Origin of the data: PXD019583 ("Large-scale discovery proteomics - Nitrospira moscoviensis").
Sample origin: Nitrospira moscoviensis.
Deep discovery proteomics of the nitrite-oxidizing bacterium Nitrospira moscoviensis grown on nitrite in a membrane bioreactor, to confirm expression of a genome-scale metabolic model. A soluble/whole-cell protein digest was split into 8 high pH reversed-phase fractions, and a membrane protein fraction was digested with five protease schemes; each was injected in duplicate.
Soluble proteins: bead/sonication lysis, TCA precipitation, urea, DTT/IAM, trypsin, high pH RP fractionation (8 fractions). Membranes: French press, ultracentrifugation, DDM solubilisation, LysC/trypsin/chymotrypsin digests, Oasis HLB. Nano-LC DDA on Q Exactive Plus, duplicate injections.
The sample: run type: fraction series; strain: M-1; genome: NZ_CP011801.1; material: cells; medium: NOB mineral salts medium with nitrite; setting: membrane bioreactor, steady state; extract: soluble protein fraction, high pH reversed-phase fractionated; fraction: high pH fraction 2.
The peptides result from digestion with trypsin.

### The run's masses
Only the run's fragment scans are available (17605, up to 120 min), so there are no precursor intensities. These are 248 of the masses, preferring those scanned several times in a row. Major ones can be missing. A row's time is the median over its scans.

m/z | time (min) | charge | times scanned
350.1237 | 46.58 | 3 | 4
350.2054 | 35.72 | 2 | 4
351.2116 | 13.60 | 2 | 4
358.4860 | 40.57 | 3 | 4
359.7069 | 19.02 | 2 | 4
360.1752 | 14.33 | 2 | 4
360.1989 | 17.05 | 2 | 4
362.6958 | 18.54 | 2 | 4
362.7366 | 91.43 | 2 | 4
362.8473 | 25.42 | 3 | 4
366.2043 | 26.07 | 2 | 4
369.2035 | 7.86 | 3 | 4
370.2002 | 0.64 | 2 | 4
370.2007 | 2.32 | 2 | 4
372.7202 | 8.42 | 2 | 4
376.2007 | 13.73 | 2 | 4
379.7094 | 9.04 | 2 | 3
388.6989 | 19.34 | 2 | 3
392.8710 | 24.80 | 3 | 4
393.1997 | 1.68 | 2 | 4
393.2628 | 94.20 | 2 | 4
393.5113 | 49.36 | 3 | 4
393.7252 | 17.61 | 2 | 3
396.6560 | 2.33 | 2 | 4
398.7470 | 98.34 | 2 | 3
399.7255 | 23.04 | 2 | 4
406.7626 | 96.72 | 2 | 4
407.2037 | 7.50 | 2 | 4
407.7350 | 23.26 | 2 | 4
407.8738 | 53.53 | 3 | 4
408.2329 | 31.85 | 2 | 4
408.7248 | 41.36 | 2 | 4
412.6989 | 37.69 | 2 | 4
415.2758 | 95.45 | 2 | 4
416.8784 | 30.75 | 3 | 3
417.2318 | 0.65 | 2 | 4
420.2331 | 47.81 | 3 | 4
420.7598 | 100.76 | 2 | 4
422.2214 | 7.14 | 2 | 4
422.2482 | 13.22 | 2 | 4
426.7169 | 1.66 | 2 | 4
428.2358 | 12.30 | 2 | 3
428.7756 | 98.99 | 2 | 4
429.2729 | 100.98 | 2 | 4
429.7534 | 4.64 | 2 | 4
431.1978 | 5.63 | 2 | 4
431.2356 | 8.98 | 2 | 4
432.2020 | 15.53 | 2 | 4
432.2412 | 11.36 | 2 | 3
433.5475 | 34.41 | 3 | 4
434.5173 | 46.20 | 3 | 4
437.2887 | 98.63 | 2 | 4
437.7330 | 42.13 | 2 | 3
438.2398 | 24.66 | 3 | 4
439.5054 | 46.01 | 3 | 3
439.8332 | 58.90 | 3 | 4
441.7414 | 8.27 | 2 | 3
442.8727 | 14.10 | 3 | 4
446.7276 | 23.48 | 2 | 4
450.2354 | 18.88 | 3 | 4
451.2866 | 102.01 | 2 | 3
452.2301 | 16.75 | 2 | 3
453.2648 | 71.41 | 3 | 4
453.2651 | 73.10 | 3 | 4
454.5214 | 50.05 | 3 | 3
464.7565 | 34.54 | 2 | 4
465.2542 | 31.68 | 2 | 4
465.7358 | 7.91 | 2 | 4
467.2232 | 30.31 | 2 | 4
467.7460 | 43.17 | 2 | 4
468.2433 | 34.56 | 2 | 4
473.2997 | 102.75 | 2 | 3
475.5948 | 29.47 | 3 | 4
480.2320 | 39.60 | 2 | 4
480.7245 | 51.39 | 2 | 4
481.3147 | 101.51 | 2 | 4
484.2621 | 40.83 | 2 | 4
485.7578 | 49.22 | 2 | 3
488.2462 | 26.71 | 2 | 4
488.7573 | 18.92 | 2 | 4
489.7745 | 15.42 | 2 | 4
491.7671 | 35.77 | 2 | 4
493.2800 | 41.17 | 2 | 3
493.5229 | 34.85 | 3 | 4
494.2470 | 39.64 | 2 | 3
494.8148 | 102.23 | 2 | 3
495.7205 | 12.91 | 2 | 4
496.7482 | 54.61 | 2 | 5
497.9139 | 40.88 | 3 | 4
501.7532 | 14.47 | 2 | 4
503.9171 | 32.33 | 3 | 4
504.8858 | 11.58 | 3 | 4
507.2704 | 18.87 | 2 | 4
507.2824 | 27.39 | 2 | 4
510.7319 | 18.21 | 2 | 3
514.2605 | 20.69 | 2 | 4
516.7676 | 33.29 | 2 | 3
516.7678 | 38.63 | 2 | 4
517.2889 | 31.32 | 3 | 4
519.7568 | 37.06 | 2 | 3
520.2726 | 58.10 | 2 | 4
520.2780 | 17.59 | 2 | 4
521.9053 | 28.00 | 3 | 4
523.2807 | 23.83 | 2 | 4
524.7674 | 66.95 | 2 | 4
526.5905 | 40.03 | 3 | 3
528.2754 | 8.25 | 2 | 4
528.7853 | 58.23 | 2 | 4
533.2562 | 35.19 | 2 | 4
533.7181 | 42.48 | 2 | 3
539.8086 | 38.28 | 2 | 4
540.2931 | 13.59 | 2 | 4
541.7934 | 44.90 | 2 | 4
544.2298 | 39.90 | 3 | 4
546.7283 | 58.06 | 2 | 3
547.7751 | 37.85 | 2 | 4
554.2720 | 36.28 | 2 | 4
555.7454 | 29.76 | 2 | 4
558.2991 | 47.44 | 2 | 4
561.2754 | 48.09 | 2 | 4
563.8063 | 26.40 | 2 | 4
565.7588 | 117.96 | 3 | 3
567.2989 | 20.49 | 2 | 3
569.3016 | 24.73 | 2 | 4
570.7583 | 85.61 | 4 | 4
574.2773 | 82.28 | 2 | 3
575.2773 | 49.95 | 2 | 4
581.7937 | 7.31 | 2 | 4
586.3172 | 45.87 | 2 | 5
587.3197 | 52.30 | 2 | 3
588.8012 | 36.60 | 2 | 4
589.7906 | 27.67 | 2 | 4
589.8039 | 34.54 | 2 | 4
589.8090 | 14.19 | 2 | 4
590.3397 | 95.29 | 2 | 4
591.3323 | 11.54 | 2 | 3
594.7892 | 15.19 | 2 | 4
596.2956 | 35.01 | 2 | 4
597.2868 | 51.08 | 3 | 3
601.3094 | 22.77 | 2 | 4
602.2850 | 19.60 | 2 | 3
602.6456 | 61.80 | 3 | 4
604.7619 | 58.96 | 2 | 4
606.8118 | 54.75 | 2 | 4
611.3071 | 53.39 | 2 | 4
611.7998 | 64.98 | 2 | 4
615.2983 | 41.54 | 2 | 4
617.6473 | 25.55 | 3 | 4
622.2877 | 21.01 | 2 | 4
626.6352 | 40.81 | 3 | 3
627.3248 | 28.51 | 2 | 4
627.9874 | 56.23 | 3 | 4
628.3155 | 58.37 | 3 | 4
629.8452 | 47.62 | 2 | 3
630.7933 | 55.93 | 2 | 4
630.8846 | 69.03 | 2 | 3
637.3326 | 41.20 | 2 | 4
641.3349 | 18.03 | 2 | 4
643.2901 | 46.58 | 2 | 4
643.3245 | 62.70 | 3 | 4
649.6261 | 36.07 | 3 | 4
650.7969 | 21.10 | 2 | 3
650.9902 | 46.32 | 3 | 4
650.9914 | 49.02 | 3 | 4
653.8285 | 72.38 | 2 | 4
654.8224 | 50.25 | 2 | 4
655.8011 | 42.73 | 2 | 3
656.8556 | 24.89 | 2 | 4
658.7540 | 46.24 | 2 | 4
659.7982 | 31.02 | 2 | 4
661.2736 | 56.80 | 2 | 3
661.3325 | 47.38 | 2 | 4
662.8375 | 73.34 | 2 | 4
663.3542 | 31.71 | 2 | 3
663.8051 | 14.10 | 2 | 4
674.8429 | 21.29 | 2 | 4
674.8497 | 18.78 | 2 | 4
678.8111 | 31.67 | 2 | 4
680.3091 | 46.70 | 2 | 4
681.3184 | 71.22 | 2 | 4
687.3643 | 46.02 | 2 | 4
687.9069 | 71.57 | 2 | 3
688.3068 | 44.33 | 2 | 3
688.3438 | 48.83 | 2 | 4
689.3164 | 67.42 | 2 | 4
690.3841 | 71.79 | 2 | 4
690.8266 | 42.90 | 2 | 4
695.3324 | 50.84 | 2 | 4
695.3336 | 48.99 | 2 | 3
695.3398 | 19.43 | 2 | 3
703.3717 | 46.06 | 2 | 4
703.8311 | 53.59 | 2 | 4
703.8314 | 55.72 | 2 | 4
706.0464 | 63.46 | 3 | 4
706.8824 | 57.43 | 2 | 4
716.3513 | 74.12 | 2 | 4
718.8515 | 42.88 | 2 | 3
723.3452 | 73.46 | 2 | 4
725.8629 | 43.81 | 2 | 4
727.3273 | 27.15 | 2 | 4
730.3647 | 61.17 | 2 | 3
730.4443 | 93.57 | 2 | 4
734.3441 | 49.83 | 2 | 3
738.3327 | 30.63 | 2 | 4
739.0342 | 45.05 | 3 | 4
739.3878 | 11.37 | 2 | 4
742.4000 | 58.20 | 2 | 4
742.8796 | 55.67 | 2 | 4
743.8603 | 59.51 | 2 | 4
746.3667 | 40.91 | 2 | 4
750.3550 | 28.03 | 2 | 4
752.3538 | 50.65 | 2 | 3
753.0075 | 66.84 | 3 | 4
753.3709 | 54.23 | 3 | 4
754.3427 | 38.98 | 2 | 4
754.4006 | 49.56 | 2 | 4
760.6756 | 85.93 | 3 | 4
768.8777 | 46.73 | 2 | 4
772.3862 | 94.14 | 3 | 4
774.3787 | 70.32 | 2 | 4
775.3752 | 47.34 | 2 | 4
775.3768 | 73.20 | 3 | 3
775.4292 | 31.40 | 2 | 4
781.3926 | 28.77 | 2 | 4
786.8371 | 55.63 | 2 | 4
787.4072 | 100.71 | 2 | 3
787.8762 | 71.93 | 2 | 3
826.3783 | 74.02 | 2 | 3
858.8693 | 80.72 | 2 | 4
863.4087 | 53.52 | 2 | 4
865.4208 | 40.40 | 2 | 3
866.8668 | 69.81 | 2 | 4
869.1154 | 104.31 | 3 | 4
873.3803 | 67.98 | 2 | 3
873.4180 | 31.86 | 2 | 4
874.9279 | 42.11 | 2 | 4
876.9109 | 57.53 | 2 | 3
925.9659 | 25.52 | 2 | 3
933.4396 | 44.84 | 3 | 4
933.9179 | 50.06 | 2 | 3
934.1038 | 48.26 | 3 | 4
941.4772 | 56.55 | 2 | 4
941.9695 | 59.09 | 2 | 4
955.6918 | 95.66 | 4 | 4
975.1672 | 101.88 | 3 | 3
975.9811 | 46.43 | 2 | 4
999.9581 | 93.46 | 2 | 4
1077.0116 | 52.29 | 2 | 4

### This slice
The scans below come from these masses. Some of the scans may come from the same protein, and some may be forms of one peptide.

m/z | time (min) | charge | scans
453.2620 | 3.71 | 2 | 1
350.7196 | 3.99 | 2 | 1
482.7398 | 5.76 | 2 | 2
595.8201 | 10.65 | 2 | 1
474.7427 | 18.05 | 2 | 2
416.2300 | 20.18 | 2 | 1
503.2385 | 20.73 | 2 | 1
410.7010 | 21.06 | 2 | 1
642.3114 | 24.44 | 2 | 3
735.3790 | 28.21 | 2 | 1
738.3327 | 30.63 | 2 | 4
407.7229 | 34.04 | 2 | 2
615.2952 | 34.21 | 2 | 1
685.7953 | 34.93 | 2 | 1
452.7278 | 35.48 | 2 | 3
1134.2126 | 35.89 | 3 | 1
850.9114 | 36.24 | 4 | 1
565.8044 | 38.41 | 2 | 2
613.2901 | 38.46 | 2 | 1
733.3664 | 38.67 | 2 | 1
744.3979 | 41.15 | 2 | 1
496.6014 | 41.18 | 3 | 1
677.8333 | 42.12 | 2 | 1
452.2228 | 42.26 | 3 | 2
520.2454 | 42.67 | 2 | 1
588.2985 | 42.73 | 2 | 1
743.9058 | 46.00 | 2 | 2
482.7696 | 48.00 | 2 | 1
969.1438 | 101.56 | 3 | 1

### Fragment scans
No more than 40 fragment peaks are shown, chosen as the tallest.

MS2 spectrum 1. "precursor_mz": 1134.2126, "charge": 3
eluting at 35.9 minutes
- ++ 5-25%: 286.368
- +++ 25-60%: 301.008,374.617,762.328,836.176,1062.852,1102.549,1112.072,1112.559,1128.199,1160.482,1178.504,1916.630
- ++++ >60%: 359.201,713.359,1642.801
Candidate peptides: {"ESPEGAAHQEAAPAAGGVKPSDAVASSSKPAADSPR": "60%"}
Source protein: Cytoskeleton protein RodZ-like C-terminal domain-containing protein (NITMOv2_3687, A0A0K2GGV8), if the peptide is right
Peak annotations:
ion	m/z
y17	1642.801
y3	359.201
y7	713.359
b12	1178.504
y11	1102.549
y24(2+)	1112.072

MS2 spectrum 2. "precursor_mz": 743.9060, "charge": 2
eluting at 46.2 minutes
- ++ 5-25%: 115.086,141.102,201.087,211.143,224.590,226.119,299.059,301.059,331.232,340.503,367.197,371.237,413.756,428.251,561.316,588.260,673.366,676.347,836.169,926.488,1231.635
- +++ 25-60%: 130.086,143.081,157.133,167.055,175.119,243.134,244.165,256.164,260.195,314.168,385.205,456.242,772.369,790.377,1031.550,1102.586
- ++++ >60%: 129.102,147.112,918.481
Candidate peptides: {"AALEAIKNDTEALK": "99%"}
Source protein: DUF4398 domain-containing protein (NITMOv2_0279, A0A0K2G6Y9)
Peak annotations:
ion	m/z
y1-H2O	129.102
y1	147.112
y8	918.481
b3	256.164
b5	456.242
y2	260.195
y1-NH3	130.086
LE internal	243.134
b4	385.205
ALE internal	314.168
b2	143.081
y3	331.232
a2	115.086
y5	561.316
EA internal	201.087
b9	926.488
y11	1231.635
y6	676.347
b4-H2O	367.197

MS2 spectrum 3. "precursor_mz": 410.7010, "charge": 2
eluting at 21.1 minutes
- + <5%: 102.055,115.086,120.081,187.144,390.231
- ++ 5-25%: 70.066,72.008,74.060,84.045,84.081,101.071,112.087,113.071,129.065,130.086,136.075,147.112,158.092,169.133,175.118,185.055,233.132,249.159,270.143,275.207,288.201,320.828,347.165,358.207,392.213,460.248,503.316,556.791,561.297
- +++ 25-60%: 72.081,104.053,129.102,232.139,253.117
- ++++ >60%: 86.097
Candidate peptides: {"AGMTLDGR": "99%"}
Source protein: Riboflavin biosynthesis protein RibD (ribD, A0A0K2GFG4)
Peak annotations:
ion	m/z
L/I immonium	86.097
M immonium	104.053
y2	232.139
y5	561.297
y1	175.118
y3	347.165
y4	460.248
T immonium	74.060
a2	101.071
R-NH3 immonium	112.087
y1-NH3	158.092
b2	129.065

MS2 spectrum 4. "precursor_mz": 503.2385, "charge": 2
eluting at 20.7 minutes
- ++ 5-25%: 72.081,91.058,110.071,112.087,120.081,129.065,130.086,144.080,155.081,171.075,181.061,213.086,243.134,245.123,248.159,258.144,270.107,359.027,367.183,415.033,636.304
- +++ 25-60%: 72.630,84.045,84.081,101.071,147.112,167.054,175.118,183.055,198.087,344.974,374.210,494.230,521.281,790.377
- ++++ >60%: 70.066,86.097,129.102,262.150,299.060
Candidate peptides: {"QSGPDFAQR": "99%"}
Source protein: Putative O-methyltransferase, family 2 (NITMOv2_3654, A0A0K2GGH7)
Peak annotations:
ion	m/z
P immonium	70.066
y1	175.118
y4	521.281
a1	101.071
y3	374.210
y7	790.377
b2-H2O	198.087
p-H2O(2+)	494.230
Q-NH3 immonium	84.045
y5	636.304
GPD internal	270.107
y6(2+)	367.183
a3	245.123
F immonium	120.081
R-NH3 immonium	112.087

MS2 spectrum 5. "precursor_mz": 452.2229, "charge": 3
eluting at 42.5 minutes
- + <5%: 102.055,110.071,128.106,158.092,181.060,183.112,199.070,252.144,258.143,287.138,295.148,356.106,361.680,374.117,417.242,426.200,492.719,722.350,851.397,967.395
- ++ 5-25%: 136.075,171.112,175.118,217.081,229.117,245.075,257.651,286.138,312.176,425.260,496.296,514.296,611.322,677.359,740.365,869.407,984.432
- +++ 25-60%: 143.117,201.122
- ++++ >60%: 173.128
Candidate peptides: {"SLGLDEEDAIHR": "99%"}
Source protein: Cytoskeleton protein RodZ-like C-terminal domain-containing protein (NITMOv2_3687, A0A0K2GGV8)
Peak annotations:
ion	m/z
a2	173.128
LG-CO internal	143.117
b2	201.122
y1	175.118
y4	496.296
LG internal	171.112
y8	984.432
y5	611.322
y2	312.176
y6	740.365
DE internal	245.075
y7	869.407
GLD internal	286.138
DE-CO internal	217.081
LD internal	229.117
y3	425.260
b3	258.143
E immonium	102.055
H immonium	110.071
y8(2+)	492.719
y7-H2O(2+)	426.200
y7-H2O	851.397
y2-NH3	295.148
y6-H2O(2+)	361.680
y6-H2O	722.350
DEE internal	374.117
DEE-H2O internal	356.106
b2-H2O	183.112
y1-NH3	158.092

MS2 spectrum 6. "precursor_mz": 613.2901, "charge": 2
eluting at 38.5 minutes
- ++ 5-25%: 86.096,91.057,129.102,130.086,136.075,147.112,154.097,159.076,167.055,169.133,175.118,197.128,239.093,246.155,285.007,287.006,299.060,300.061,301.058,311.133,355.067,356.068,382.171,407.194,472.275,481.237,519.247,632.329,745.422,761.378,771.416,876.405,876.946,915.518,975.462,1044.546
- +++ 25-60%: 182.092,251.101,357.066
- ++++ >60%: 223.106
Candidate peptides: {"SYVDTGPVMEK": "99%"}
Source protein: Epoxyqueuosine reductase (queG, A0A0K2G919)
Peak annotations:
ion	m/z
a2	223.106
b2	251.101
y1-H2O	129.102
y1	147.112
y8	876.405
Y immonium	136.075
y9	975.462
y3	407.194
y7	761.378
y1-NH3	130.086

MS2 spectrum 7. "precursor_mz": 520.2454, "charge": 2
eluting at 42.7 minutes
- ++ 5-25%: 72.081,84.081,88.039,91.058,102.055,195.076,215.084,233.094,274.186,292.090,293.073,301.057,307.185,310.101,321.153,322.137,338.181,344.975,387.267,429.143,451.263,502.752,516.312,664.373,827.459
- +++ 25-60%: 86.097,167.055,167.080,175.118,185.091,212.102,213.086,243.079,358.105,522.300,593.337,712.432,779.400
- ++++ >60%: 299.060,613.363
Candidate peptides: {"EMDAAALYR": "99%"}
Source protein: Uncharacterized protein (NITMOv2_2039, A0A0K2GBX7)
Peak annotations:
ion	m/z
y1	175.118
y5	593.337
y4	522.300
y7	779.400
b3-H2O	358.105
L/I immonium	86.097
b2-H2O	243.079
a2	233.094
y6	664.373
a1	102.055
y3	451.263
y2-NH3	321.153
y2	338.181
D immonium	88.039
b4-H2O	429.143
Apparently also in the isolation window: NPDVPELVR/2 at m/z 519.78, with b2 212.102, y2 274.186, y3 387.267, y4 516.312, y5 613.363, y6 712.432, y7 827.459

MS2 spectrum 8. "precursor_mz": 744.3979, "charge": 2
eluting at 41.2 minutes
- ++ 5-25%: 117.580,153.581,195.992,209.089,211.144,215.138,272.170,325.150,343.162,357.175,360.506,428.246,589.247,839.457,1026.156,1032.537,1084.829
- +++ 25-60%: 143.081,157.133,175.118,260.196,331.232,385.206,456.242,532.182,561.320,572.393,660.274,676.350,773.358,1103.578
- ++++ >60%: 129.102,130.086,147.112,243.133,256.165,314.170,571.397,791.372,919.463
Relative to scan 2, the neutral mass is about 0.98 Da heavier. Shared peaks include that scan's b3, b4, b5, y1, y2, y3, y5 and y6. Moved by the same mass: that scan's y8 to 919.463.
Candidate peptides: {"AALEAIKN(deam)DTEALK": "99%"}
Source protein: DUF4398 domain-containing protein (NITMOv2_0279, A0A0K2G6Y9)
Peak annotations:
ion	m/z
y1	147.112
y1-H2O	129.102
y7	791.372
y8	919.463
ALE internal	314.170
y1-NH3	130.086
b3	256.165
LE internal	243.133
b4	385.206
b5	456.242
y5	561.320
y2	260.196
b2	143.081
y6	676.350
y3	331.232
y10	1103.578
y7-H2O	773.358
LE-CO internal	215.138
a5	428.246

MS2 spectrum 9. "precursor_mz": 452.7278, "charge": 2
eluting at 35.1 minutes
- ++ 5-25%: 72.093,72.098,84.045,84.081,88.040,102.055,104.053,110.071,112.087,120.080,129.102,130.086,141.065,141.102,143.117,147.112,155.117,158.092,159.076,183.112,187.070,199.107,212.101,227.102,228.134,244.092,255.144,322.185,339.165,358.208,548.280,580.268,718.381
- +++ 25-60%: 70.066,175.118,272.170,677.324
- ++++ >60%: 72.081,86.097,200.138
Candidate peptides: {"GEGLFEPR": "85%"}
Source protein: Efflux transporter, RND family, MFP subunit (Modular protein) (NITMOv2_2913, A0A0K2GEM5)
Peak annotations:
ion	m/z
L/I immonium	86.097
P immonium	70.066
y1	175.118
y2	272.170
a2	159.076
b4-H2O	339.165
b2	187.070
y4	548.280
E immonium	102.055
b3	244.092
F immonium	120.080
EP internal	227.102
y6	718.381
EP-CO internal	199.107
E-H2O immonium	84.045
y2-NH3	255.144
y1-NH3	158.092
R-NH3 immonium	112.087

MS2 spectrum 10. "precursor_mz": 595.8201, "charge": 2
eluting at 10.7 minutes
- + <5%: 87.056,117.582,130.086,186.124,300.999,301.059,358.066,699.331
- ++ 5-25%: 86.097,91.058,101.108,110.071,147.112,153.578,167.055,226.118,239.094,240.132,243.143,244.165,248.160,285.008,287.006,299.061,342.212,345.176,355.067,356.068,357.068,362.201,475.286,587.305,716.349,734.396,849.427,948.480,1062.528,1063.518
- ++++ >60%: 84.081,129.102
Candidate peptides: {"KNVDTSAINTK": "99%"}
Source protein: Putative Outer membrane efflux protein (NITMOv2_3577, A0A0K2GGL0)
Peak annotations:
ion	m/z
K-NH3 immonium	84.081
y1-H2O	129.102
y8	849.427
y3	362.201
y1	147.112
y2	248.160
b2-NH3	226.118
y7	734.396
a1	101.108
L/I immonium	86.097
y3-NH3	345.176
y10	1062.528
b2	243.143
y4	475.286
p-NH3(2+)	587.305
b7	716.349
b3	342.212
N immonium	87.056
y1-NH3	130.086
b7-NH3	699.331

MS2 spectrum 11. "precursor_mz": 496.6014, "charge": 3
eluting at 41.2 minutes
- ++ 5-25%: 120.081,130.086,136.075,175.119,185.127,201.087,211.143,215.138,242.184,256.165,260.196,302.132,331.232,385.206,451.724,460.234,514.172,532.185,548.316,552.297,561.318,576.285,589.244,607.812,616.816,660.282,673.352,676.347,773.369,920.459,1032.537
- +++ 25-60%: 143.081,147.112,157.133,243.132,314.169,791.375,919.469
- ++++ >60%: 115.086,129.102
The same neutral mass as scan 8, in a different charge state and at about the same time. Shared peaks include that scan's b4, y1, y2, y3, y5, y6, y7 and y8.
Candidate peptides: {"AALEAIKN(deam)DTEALK": "99%"}
Source protein: DUF4398 domain-containing protein (NITMOv2_0279, A0A0K2G6Y9)
Peak annotations:
ion	m/z
y1-H2O	129.102
a2	115.086
y7	791.375
y1	147.112
ALE internal	314.169
b2	143.081
LE internal	243.132
AL-CO internal	157.133
y8	919.469
y1-NH3	130.086
LE-CO internal	215.138
AL internal	185.127
y8(2+)	460.234
y6	676.347
y2	260.196
y11(2+)	616.816
y3	331.232
EA internal	201.087
y2-H2O	242.184
y7-H2O	773.369
y5	561.318
y10(2+)	552.297
b4	385.206
y11-H2O(2+)	607.812
b3	256.165
TEA internal	302.132
y8-NH3(2+)	451.724

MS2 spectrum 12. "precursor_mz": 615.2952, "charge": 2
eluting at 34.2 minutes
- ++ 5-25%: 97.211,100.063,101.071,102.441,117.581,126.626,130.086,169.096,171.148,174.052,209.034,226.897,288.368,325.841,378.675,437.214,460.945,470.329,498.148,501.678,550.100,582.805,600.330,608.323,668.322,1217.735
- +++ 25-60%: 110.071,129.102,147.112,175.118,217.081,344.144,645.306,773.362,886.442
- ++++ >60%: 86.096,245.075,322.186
Candidate peptides: {"DEVIQHADFR": "99%"}
Source protein: Quinolinate synthase (nadA, A0A0K2G935)
Peak annotations:
ion	m/z
b2	245.075
y2	322.186
L/I immonium	86.096
y1	175.118
b3	344.144
y5	645.306
H immonium	110.071
y6	773.362
y7	886.442
a2	217.081
y3	437.214
y6-NH3(2+)	378.675
Q immonium	101.071

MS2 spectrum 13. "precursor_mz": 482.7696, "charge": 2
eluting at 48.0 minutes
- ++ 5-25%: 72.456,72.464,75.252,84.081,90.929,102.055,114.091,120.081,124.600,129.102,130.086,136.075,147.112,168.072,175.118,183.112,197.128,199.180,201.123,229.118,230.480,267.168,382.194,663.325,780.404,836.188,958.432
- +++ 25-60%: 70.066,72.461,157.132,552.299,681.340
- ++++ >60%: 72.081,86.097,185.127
Candidate peptides: not identified

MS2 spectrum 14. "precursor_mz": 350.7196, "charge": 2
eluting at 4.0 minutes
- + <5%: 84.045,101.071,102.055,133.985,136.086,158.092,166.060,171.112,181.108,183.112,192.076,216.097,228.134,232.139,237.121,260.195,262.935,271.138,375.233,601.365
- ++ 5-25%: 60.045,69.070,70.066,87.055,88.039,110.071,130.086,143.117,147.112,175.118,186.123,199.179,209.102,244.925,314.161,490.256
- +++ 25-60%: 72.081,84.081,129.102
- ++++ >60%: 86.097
Candidate peptides: {"VAQAALK": "75%", "VAGQVVK": "15%"}
The fragments do not clearly separate these candidates.
Source protein: Putative Outer membrane efflux protein (NITMOv2_3577, A0A0K2GGL0), if the peptide is right
Peak annotations (best match):
ion	m/z
L/I immonium	86.097
V immonium	72.081
y1-H2O	129.102
K-NH3 immonium	84.081
y1	147.112
a2	143.117
y1-NH3	130.086
y2	260.195
y6	601.365
b2	171.112
Q-NH3 immonium	84.045
Q immonium	101.071
AQA internal	271.138

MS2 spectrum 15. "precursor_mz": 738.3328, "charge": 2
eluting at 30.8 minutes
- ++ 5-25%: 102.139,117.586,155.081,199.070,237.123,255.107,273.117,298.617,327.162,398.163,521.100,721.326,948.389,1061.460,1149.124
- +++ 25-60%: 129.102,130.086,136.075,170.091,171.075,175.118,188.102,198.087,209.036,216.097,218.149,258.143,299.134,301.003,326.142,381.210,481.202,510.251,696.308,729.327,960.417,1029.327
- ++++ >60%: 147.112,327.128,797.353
Candidate peptides: {"QSGAATYTADEYAK": "99%"}
Source protein: DUF4398 domain-containing protein (NITMOv2_0279, A0A0K2G6Y9)
Peak annotations:
ion	m/z
b4-NH3	327.128
y7	797.353
y1	147.112
b2	216.097
y1-H2O	129.102
Y immonium	136.075
y8	960.417
y6	696.308
y3	381.210
a2	188.102
y2	218.149
p-H2O(2+)	729.327
b2-H2O	198.087
b4-H2O	326.142
y1-NH3	130.086
y4	510.251
b10-H2O	948.389
y9	1061.460
b2-NH3	199.070
b3	273.117
b5-NH3	398.163
b3-H2O	255.107

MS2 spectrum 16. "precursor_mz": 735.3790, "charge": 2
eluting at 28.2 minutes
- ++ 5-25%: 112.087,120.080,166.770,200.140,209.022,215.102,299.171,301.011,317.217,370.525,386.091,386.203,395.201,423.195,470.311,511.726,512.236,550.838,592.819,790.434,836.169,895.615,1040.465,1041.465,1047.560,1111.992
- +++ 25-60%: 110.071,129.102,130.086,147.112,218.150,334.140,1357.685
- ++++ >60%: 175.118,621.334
Candidate peptides: {"VDAHGTVGSTDIVAK": "99%"}
Source protein: Lipoprotein (NITMOv2_1176, A0A0K2GAH5)
Peak annotations:
ion	m/z
y1-H2O	129.102
y2	218.150
H immonium	110.071
y1	147.112
y1-NH3	130.086
y11	1047.560
y3	317.217
b2	215.102
b11 iso1	1041.465
y8	790.434
y2-H2O	200.140
a4	395.201
b11	1040.465
y12(2+)	592.819
b4	423.195
b11-H2O(2+)	511.726

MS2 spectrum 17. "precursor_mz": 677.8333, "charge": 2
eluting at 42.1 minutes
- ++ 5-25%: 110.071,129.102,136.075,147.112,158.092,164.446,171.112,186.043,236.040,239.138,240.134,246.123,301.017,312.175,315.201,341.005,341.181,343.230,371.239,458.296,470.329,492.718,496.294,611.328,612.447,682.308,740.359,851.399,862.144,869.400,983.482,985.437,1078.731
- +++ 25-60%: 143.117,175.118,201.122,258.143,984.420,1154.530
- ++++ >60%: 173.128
The same neutral mass as scan 5, in a different charge state and at about the same time. The peaks in common include that scan's y1, y2, y4, y5, y6, y7, y8 and y8(2+).
Candidate peptides: {"SLGLDEEDAIHR": "99%"}
Source protein: Cytoskeleton protein RodZ-like C-terminal domain-containing protein (NITMOv2_3687, A0A0K2GGV8)
Peak annotations:
ion	m/z
a2	173.128
b3	258.143
y1	175.118
b2	201.122
y8	984.420
LG-CO internal	143.117
y10	1154.530
y4	496.294
y7	869.400
y6	740.359
y2	312.175
H immonium	110.071
y5	611.328
y8(2+)	492.718
LG internal	171.112
b3-H2O	240.134
y7-H2O	851.399
y1-NH3	158.092

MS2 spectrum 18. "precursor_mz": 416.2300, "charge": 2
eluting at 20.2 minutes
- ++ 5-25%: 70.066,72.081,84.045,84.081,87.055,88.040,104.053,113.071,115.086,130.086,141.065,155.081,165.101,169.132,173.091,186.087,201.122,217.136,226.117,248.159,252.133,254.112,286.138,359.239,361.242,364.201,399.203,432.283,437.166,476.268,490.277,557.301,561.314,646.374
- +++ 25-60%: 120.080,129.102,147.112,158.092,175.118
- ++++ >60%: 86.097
Candidate peptides: {"NAGIDITK": "99%"}
Source protein: Putative Outer membrane efflux protein (NITMOv2_3577, A0A0K2GGL0)
Peak annotations:
ion	m/z
L/I immonium	86.097
a2	158.092
y1-H2O	129.102
y1	147.112
D immonium	88.040
y2	248.159
a1	87.055
K-NH3 immonium	84.081
b2	186.087
y1-NH3	130.086
GID internal	286.138
y4	476.268
y3	361.242
y6	646.374

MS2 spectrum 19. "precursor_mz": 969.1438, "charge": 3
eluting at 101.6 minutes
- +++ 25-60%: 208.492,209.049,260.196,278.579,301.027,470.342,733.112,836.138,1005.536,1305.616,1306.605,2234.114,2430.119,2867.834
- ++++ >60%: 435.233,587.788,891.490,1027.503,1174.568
Candidate peptides: {"KGQVVEAADEFMLVMSYNPGYQSVLK picked at isotope +2": "60%"}
Source protein: Protein CbbQ (cbbQ, A0A0K2GIM7), if the peptide is right
Peak annotations:
ion	m/z
y8	891.490
b11	1174.568
b10	1027.503
b11(2+)	587.788
b12	1305.616
y2	260.196
y9	1005.536

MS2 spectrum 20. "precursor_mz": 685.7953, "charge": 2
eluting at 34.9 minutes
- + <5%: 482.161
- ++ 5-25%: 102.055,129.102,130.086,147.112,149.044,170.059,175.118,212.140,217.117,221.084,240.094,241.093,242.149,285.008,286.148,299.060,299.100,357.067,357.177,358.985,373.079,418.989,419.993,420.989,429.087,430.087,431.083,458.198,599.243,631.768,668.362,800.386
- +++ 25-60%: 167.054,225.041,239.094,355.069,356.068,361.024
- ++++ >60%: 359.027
Candidate peptides: no confident match

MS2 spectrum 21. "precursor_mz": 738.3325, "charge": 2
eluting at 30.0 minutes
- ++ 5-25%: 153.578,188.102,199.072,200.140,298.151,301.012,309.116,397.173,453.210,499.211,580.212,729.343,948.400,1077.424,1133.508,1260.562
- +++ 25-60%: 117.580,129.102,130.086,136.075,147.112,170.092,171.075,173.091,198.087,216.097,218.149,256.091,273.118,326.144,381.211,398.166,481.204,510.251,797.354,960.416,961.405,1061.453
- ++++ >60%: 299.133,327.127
Same precursor as scan 15. Recurring here: scan 15's b2, b3, y1, y2, y3, y4, y7 and y8.
Candidate peptides: {"QSGAATYTADEYAK": "99%"}
Source protein: DUF4398 domain-containing protein (NITMOv2_0279, A0A0K2G6Y9)
Peak annotations:
ion	m/z
b4-NH3	327.127
y8	960.416
b2	216.097
Y immonium	136.075
y4	510.251
y3	381.211
y2	218.149
y1-H2O	129.102
b2-H2O	198.087
b4-H2O	326.144
y1-NH3	130.086
AT internal	173.091
b5-NH3	398.166
y1	147.112
b3	273.118
b3-NH3	256.091
y7	797.354
y12	1260.562
b2-NH3	199.072
a2	188.102
b10-H2O	948.400
y2-H2O	200.140
b6-NH3	499.211

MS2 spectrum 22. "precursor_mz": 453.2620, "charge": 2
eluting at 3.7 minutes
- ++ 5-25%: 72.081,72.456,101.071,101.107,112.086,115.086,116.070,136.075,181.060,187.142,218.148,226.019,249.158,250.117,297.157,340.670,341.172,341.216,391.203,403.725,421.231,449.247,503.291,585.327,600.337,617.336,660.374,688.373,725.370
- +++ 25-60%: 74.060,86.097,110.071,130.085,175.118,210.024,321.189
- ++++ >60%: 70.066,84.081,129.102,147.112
Candidate peptides: {"TRVYPAAK": "45%"}
Source protein: Uncharacterized protein (NITMOv2_3094, A0A0K2GEW3), if the peptide is right
Peak annotations:
ion	m/z
y1-H2O	129.102
K-NH3 immonium	84.081
P immonium	70.066
y1	147.112
y1-NH3	130.085
a1	74.060
Y immonium	136.075
y2	218.148
b6	688.373
V immonium	72.081
b5	617.336
R-NH3 immonium	112.086
K immonium	101.107

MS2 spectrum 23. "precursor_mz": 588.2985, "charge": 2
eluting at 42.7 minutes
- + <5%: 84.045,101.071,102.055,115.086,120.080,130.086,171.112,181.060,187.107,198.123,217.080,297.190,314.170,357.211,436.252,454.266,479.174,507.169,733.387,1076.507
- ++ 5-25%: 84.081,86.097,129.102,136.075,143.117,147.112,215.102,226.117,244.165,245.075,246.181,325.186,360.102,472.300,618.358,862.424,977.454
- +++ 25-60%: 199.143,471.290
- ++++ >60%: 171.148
Candidate peptides: {"VVDEDFPQVK": "99%"}
Source protein: TRAM domain-containing protein (NITMOv2_3471, A0A0K2GFY0)
Peak annotations:
ion	m/z
a2	171.148
y4	471.290
b2	199.143
PQ internal	226.117
y8	977.454
y5	618.358
PQV internal	325.186
DED internal	360.102
y1	147.112
DE internal	245.075
y2	246.181
y1-H2O	129.102
VD internal	215.102
y7	862.424
K-NH3 immonium	84.081
y6	733.387
DEDF internal	507.169
E immonium	102.055
y1-NH3	130.086
F immonium	120.080
VD-CO internal	187.107
b3	314.170
DE-CO internal	217.080
Q immonium	101.071
PQ-CO internal	198.123
E-H2O immonium	84.045
y4-NH3	454.266
y3-NH3	357.211

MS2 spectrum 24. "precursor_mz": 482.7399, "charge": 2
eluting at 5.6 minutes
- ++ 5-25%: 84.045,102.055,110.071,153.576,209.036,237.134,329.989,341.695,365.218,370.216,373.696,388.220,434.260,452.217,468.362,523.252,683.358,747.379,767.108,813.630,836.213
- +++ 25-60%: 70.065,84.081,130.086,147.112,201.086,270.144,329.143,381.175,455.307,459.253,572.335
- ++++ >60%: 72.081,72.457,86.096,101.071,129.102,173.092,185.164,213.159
Candidate peptides: {"AEQLAASM(ox)K": "99%"}
Source protein: DUF4398 domain-containing protein (NITMOv2_0279, A0A0K2G6Y9)
Peak annotations:
ion	m/z
a2	173.092
y1-H2O	129.102
Q immonium	101.071
L/I immonium	86.096
K-NH3 immonium	84.081
y1	147.112
b2	201.086
y1-NH3	130.086
y5-CH4SO	459.253
b3	329.143
y6-CH4SO	572.335
y3	381.175
y4	452.217
y5	523.252
E immonium	102.055
E-H2O immonium	84.045
y4-CH4SO	388.220
y7-H2O(2+)	373.696

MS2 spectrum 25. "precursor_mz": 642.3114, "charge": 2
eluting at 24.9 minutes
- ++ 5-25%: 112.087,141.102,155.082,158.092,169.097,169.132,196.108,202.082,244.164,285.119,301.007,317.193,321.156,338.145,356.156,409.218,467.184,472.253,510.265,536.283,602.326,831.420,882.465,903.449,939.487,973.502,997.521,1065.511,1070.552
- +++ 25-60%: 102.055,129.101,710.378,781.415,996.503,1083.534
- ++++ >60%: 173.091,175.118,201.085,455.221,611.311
Candidate peptides: {"AESGGTAVTTAYR": "99%"}
Source protein: Uncharacterized protein (NITMOv2_0737, A0A0K2G889)
Peak annotations:
ion	m/z
y1	175.118
a2	173.091
b2	201.085
y5	611.311
y11	1083.534
y6	710.378
y7	781.415
E immonium	102.055
y10	996.503
y9	939.487
y8	882.465
y2-NH3	321.156
SGG internal	202.082
y4	510.265
y3	409.218
y1-NH3	158.092
R-NH3 immonium	112.087

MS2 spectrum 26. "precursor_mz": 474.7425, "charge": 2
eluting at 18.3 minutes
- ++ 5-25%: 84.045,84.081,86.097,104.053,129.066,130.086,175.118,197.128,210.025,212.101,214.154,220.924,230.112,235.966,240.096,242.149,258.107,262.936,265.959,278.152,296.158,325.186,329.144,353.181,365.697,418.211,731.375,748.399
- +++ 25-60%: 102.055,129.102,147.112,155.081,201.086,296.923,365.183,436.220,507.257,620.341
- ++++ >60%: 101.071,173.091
Against scan 24, the neutral mass is about 15.99 Da lighter. The peaks in common include that scan's b2, b3 and y1. Shifted by that mass: scan 24's y3 to 365.183, y4 to 436.220, y5 to 507.257.
Candidate peptides: {"AEQLAASMK": "99%"}
Source protein: DUF4398 domain-containing protein (NITMOv2_0279, A0A0K2G6Y9)
Peak annotations:
ion	m/z
a2	173.091
Q immonium	101.071
b2	201.086
y5	507.257
E immonium	102.055
y3	365.183
y1	147.112
y4	436.220
y6	620.341
y1-H2O	129.102
E-H2O immonium	84.045
y7-H2O(2+)	365.697
y2	278.152
y7-NH3	731.375
L/I immonium	86.097
y1-NH3	130.086
b3	329.144
y7	748.399
K-NH3 immonium	84.081
EQ-H2O internal	240.096
AAS internal	230.112
M immonium	104.053
EQ internal	258.107
QL-CO internal	214.154
AAS-H2O internal	212.101
y4-H2O	418.211
QL internal	242.149

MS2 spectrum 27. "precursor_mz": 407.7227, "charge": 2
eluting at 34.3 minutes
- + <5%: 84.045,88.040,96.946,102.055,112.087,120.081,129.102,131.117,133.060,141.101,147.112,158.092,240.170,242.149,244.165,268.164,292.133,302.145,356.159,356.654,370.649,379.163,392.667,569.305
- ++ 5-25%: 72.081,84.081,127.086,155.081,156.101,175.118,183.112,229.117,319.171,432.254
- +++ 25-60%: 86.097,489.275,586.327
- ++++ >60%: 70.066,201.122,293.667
Candidate peptides: {"DIPGIGSR": "99%"}
Source protein: Uncharacterized protein (NITMOv2_0737, A0A0K2G889)
Peak annotations:
ion	m/z
P immonium	70.066
a2	201.122
y6(2+)	293.667
y5	489.275
L/I immonium	86.097
y6	586.327
PG internal	155.081
y3	319.171
y4	432.254
y1	175.118
PG-CO internal	127.086
b2	229.117
a1	88.040
R-NH3 immonium	112.087
y1-NH3	158.092
IPG internal	268.164
y6-NH3	569.305
y3-NH3	302.145

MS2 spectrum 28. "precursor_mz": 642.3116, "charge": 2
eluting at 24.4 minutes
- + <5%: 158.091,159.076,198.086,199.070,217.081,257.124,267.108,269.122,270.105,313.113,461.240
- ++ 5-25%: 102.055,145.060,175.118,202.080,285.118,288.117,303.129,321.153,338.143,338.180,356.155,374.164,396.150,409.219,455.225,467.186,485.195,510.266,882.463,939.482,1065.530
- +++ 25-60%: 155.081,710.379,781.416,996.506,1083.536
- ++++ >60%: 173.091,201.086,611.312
The same precursor as scan 25 and at about the same time. Recurring here: scan 25's y4, y5, y6, y7, y8, y9, y10 and y11.
Candidate peptides: {"AESGGTAVTTAYR": "99%"}
Source protein: Uncharacterized protein (NITMOv2_0737, A0A0K2G889)
Peak annotations:
ion	m/z
a2	173.091
b2	201.086
y5	611.312
y11	1083.536
y7	781.416
y6	710.379
y10	996.506
E immonium	102.055
y1	175.118
y8	882.463
y9	939.482
y4	510.266
y3	409.219
SGG internal	202.080
y11-H2O	1065.530
y2-NH3	321.153
y2	338.180
SG internal	145.060
b3	288.117
SGGT internal	303.129
b6-H2O	485.195
y1-NH3	158.091
y9-H2O(2+)	461.240
GT internal	159.076
b3-H2O	270.105
ES internal	217.081
ES-H2O internal	199.070

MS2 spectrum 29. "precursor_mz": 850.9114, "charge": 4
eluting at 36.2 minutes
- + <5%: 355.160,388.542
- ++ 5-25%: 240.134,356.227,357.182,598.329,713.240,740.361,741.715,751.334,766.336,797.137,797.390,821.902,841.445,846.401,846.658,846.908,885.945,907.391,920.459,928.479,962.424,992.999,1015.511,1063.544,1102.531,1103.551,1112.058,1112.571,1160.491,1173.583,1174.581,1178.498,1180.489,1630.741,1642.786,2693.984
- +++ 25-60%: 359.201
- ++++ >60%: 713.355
Candidate peptides: {"ESPEGAAHQEAAPAAGGVKPSDAVASSSKPAADSPR": "90%"}
Source protein: Cytoskeleton protein RodZ-like C-terminal domain-containing protein (NITMOv2_3687, A0A0K2GGV8)
Peak annotations:
ion	m/z
y7	713.355
y3	359.201
b12	1178.498
y17(2+)	821.902
b12-H2O	1160.491
y24(3+)	741.715
y18(2+)	885.945
y8	841.445
p-NH3(4+) iso1	846.908
y26-NH3(2+)	1174.581
p-NH3(4+)	846.658
y9	928.479
y10	1015.511
y17	1642.786
y7(2+)	357.182
y12	1173.583
y24(2+)	1112.058
y24-NH3(2+)	1103.551
y29(3+)	920.459
p-H2O(4+)	846.401
y23(2+)	1063.544
b9	907.391
y11	1102.531
AAP internal	240.134
b17(2+)	766.336
b18	1630.741
PEGA internal	355.160

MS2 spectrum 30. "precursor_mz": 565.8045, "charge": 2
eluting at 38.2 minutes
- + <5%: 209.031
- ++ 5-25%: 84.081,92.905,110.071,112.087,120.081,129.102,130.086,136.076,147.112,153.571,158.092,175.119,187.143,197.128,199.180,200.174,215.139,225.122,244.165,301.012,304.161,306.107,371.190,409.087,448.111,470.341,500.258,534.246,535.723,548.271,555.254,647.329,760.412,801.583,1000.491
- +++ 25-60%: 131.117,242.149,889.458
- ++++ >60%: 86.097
Candidate peptides: {"LQEILTEER": "99%"}
Source protein: ATP phosphoribosyltransferase regulatory subunit (hisZ, A0A0K2GGU9)
Peak annotations:
ion	m/z
L/I immonium	86.097
y7	889.458
b2	242.149
y1	175.119
b2-NH3	225.122
y5	647.329
b3	371.190
y2	304.161
LT internal	215.139
y6	760.412
LT-CO internal	187.143
R-NH3 immonium	112.087
y8-NH3	1000.491
y1-NH3	158.092
y4	534.246
y8-H2O(2+)	500.258
LT-H2O internal	197.128

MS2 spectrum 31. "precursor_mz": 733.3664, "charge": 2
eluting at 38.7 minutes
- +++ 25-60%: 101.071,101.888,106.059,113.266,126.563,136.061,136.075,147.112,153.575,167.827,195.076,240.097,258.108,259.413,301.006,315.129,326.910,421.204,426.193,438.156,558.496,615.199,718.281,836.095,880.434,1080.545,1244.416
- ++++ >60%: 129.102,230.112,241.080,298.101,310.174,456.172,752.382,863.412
Candidate peptides: {"QEGASLQGSVAQYK": "90%"}
Source protein: Uncharacterized protein (NITMOv2_2039, A0A0K2GBX7)
Peak annotations:
ion	m/z
y2	310.174
b3-NH3	298.101
a2	230.112
y1-H2O	129.102
y7	752.382
b5-NH3	456.172
y8-NH3	863.412
b2-NH3	241.080
Y immonium	136.075
b2	258.108
y1	147.112
y3-NH3	421.204
b2-H2O	240.097
a1	101.071
b3	315.129

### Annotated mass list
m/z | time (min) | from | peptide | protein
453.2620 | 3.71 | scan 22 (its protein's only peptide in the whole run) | TRVYPAAK (only a guess) | Uncharacterized protein (A0A0K2GEW3), if the peptide is right (rests on one peptide)
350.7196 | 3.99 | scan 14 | VAQAALK (uncertain) | Putative Outer membrane efflux protein (A0A0K2GGL0), if the peptide is right
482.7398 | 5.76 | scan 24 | AEQLAASM(ox)K | DUF4398 domain-containing protein (A0A0K2G6Y9)
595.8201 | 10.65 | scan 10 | KNVDTSAINTK | Putative Outer membrane efflux protein (A0A0K2GGL0)
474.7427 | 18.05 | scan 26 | AEQLAASMK | DUF4398 domain-containing protein (A0A0K2G6Y9)
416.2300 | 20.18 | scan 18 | NAGIDITK | Putative Outer membrane efflux protein (A0A0K2GGL0)
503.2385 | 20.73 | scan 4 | QSGPDFAQR | Putative O-methyltransferase, family 2 (A0A0K2GGH7)
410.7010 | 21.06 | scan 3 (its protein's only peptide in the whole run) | AGMTLDGR | ribD (rests on one peptide)
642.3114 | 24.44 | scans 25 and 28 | AESGGTAVTTAYR | Uncharacterized protein (A0A0K2G889)
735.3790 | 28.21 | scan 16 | VDAHGTVGSTDIVAK | Lipoprotein (A0A0K2GAH5)
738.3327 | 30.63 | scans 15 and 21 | QSGAATYTADEYAK | DUF4398 domain-containing protein (A0A0K2G6Y9)
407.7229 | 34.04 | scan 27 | DIPGIGSR | Uncharacterized protein (A0A0K2G889)
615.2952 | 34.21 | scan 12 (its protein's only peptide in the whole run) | DEVIQHADFR | nadA (rests on one peptide)
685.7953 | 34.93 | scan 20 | unknown | -
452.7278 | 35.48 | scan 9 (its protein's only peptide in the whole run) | GEGLFEPR | Efflux transporter, RND family, MFP subunit (Modular protein) (A0A0K2GEM5) (rests on one peptide)
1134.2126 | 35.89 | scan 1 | ESPEGAAHQEAAPAAGGVKPSDAVASSSKPAADSPR (uncertain) | Cytoskeleton protein RodZ-like C-terminal domain-containing protein (A0A0K2GGV8), if the peptide is right
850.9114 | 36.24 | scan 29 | ESPEGAAHQEAAPAAGGVKPSDAVASSSKPAADSPR | Cytoskeleton protein RodZ-like C-terminal domain-containing protein (A0A0K2GGV8)
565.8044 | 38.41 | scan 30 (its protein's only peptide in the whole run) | LQEILTEER | hisZ (rests on one peptide)
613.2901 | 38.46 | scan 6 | SYVDTGPVMEK | queG
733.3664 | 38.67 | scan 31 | QEGASLQGSVAQYK | Uncharacterized protein (A0A0K2GBX7)
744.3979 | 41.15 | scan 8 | AALEAIKN(deam)DTEALK | DUF4398 domain-containing protein (A0A0K2G6Y9)
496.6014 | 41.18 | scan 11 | AALEAIKN(deam)DTEALK | DUF4398 domain-containing protein (A0A0K2G6Y9)
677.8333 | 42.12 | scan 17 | SLGLDEEDAIHR | Cytoskeleton protein RodZ-like C-terminal domain-containing protein (A0A0K2GGV8)
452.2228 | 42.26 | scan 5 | SLGLDEEDAIHR | Cytoskeleton protein RodZ-like C-terminal domain-containing protein (A0A0K2GGV8)
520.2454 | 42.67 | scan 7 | EMDAAALYR | Uncharacterized protein (A0A0K2GBX7)
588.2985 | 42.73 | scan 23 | VVDEDFPQVK | TRAM domain-containing protein (A0A0K2GFY0)
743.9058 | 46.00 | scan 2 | AALEAIKNDTEALK | DUF4398 domain-containing protein (A0A0K2G6Y9)
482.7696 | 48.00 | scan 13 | unknown | -
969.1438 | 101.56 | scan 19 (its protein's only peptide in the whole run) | KGQVVEAADEFMLVMSYNPGYQSVLK picked at isotope +2 (uncertain) | cbbQ, if the peptide is right (rests on one peptide)

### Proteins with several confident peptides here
- Scans 2, 8, 11, 15, 21, 24 and 26: 3 peptides of DUF4398 domain-containing protein (NITMOv2_0279, A0A0K2G6Y9). These scans cover residues 41-54, 82-90 and 139-152 of its 206 residues.
- Scans 5, 17 and 29: 2 peptides of Cytoskeleton protein RodZ-like C-terminal domain-containing protein (NITMOv2_3687, A0A0K2GGV8). These scans cover residues 60-71 and 149-184 of its 305 residues. Scan 1 may belong here too.
- Scans 7 and 31: 2 peptides of Uncharacterized protein (NITMOv2_2039, A0A0K2GBX7). These scans cover residues 76-84 and 117-130 of its 229 residues.
- Scans 10 and 18: 2 peptides of Putative Outer membrane efflux protein (NITMOv2_3577, A0A0K2GGL0). These scans cover residues 178-185 and 337-347 of its 520 residues. Scan 14 may belong here too.
- Scans 25, 27 and 28: 2 peptides of Uncharacterized protein (NITMOv2_0737, A0A0K2G889). These scans cover residues 35-55 of its 611 residues.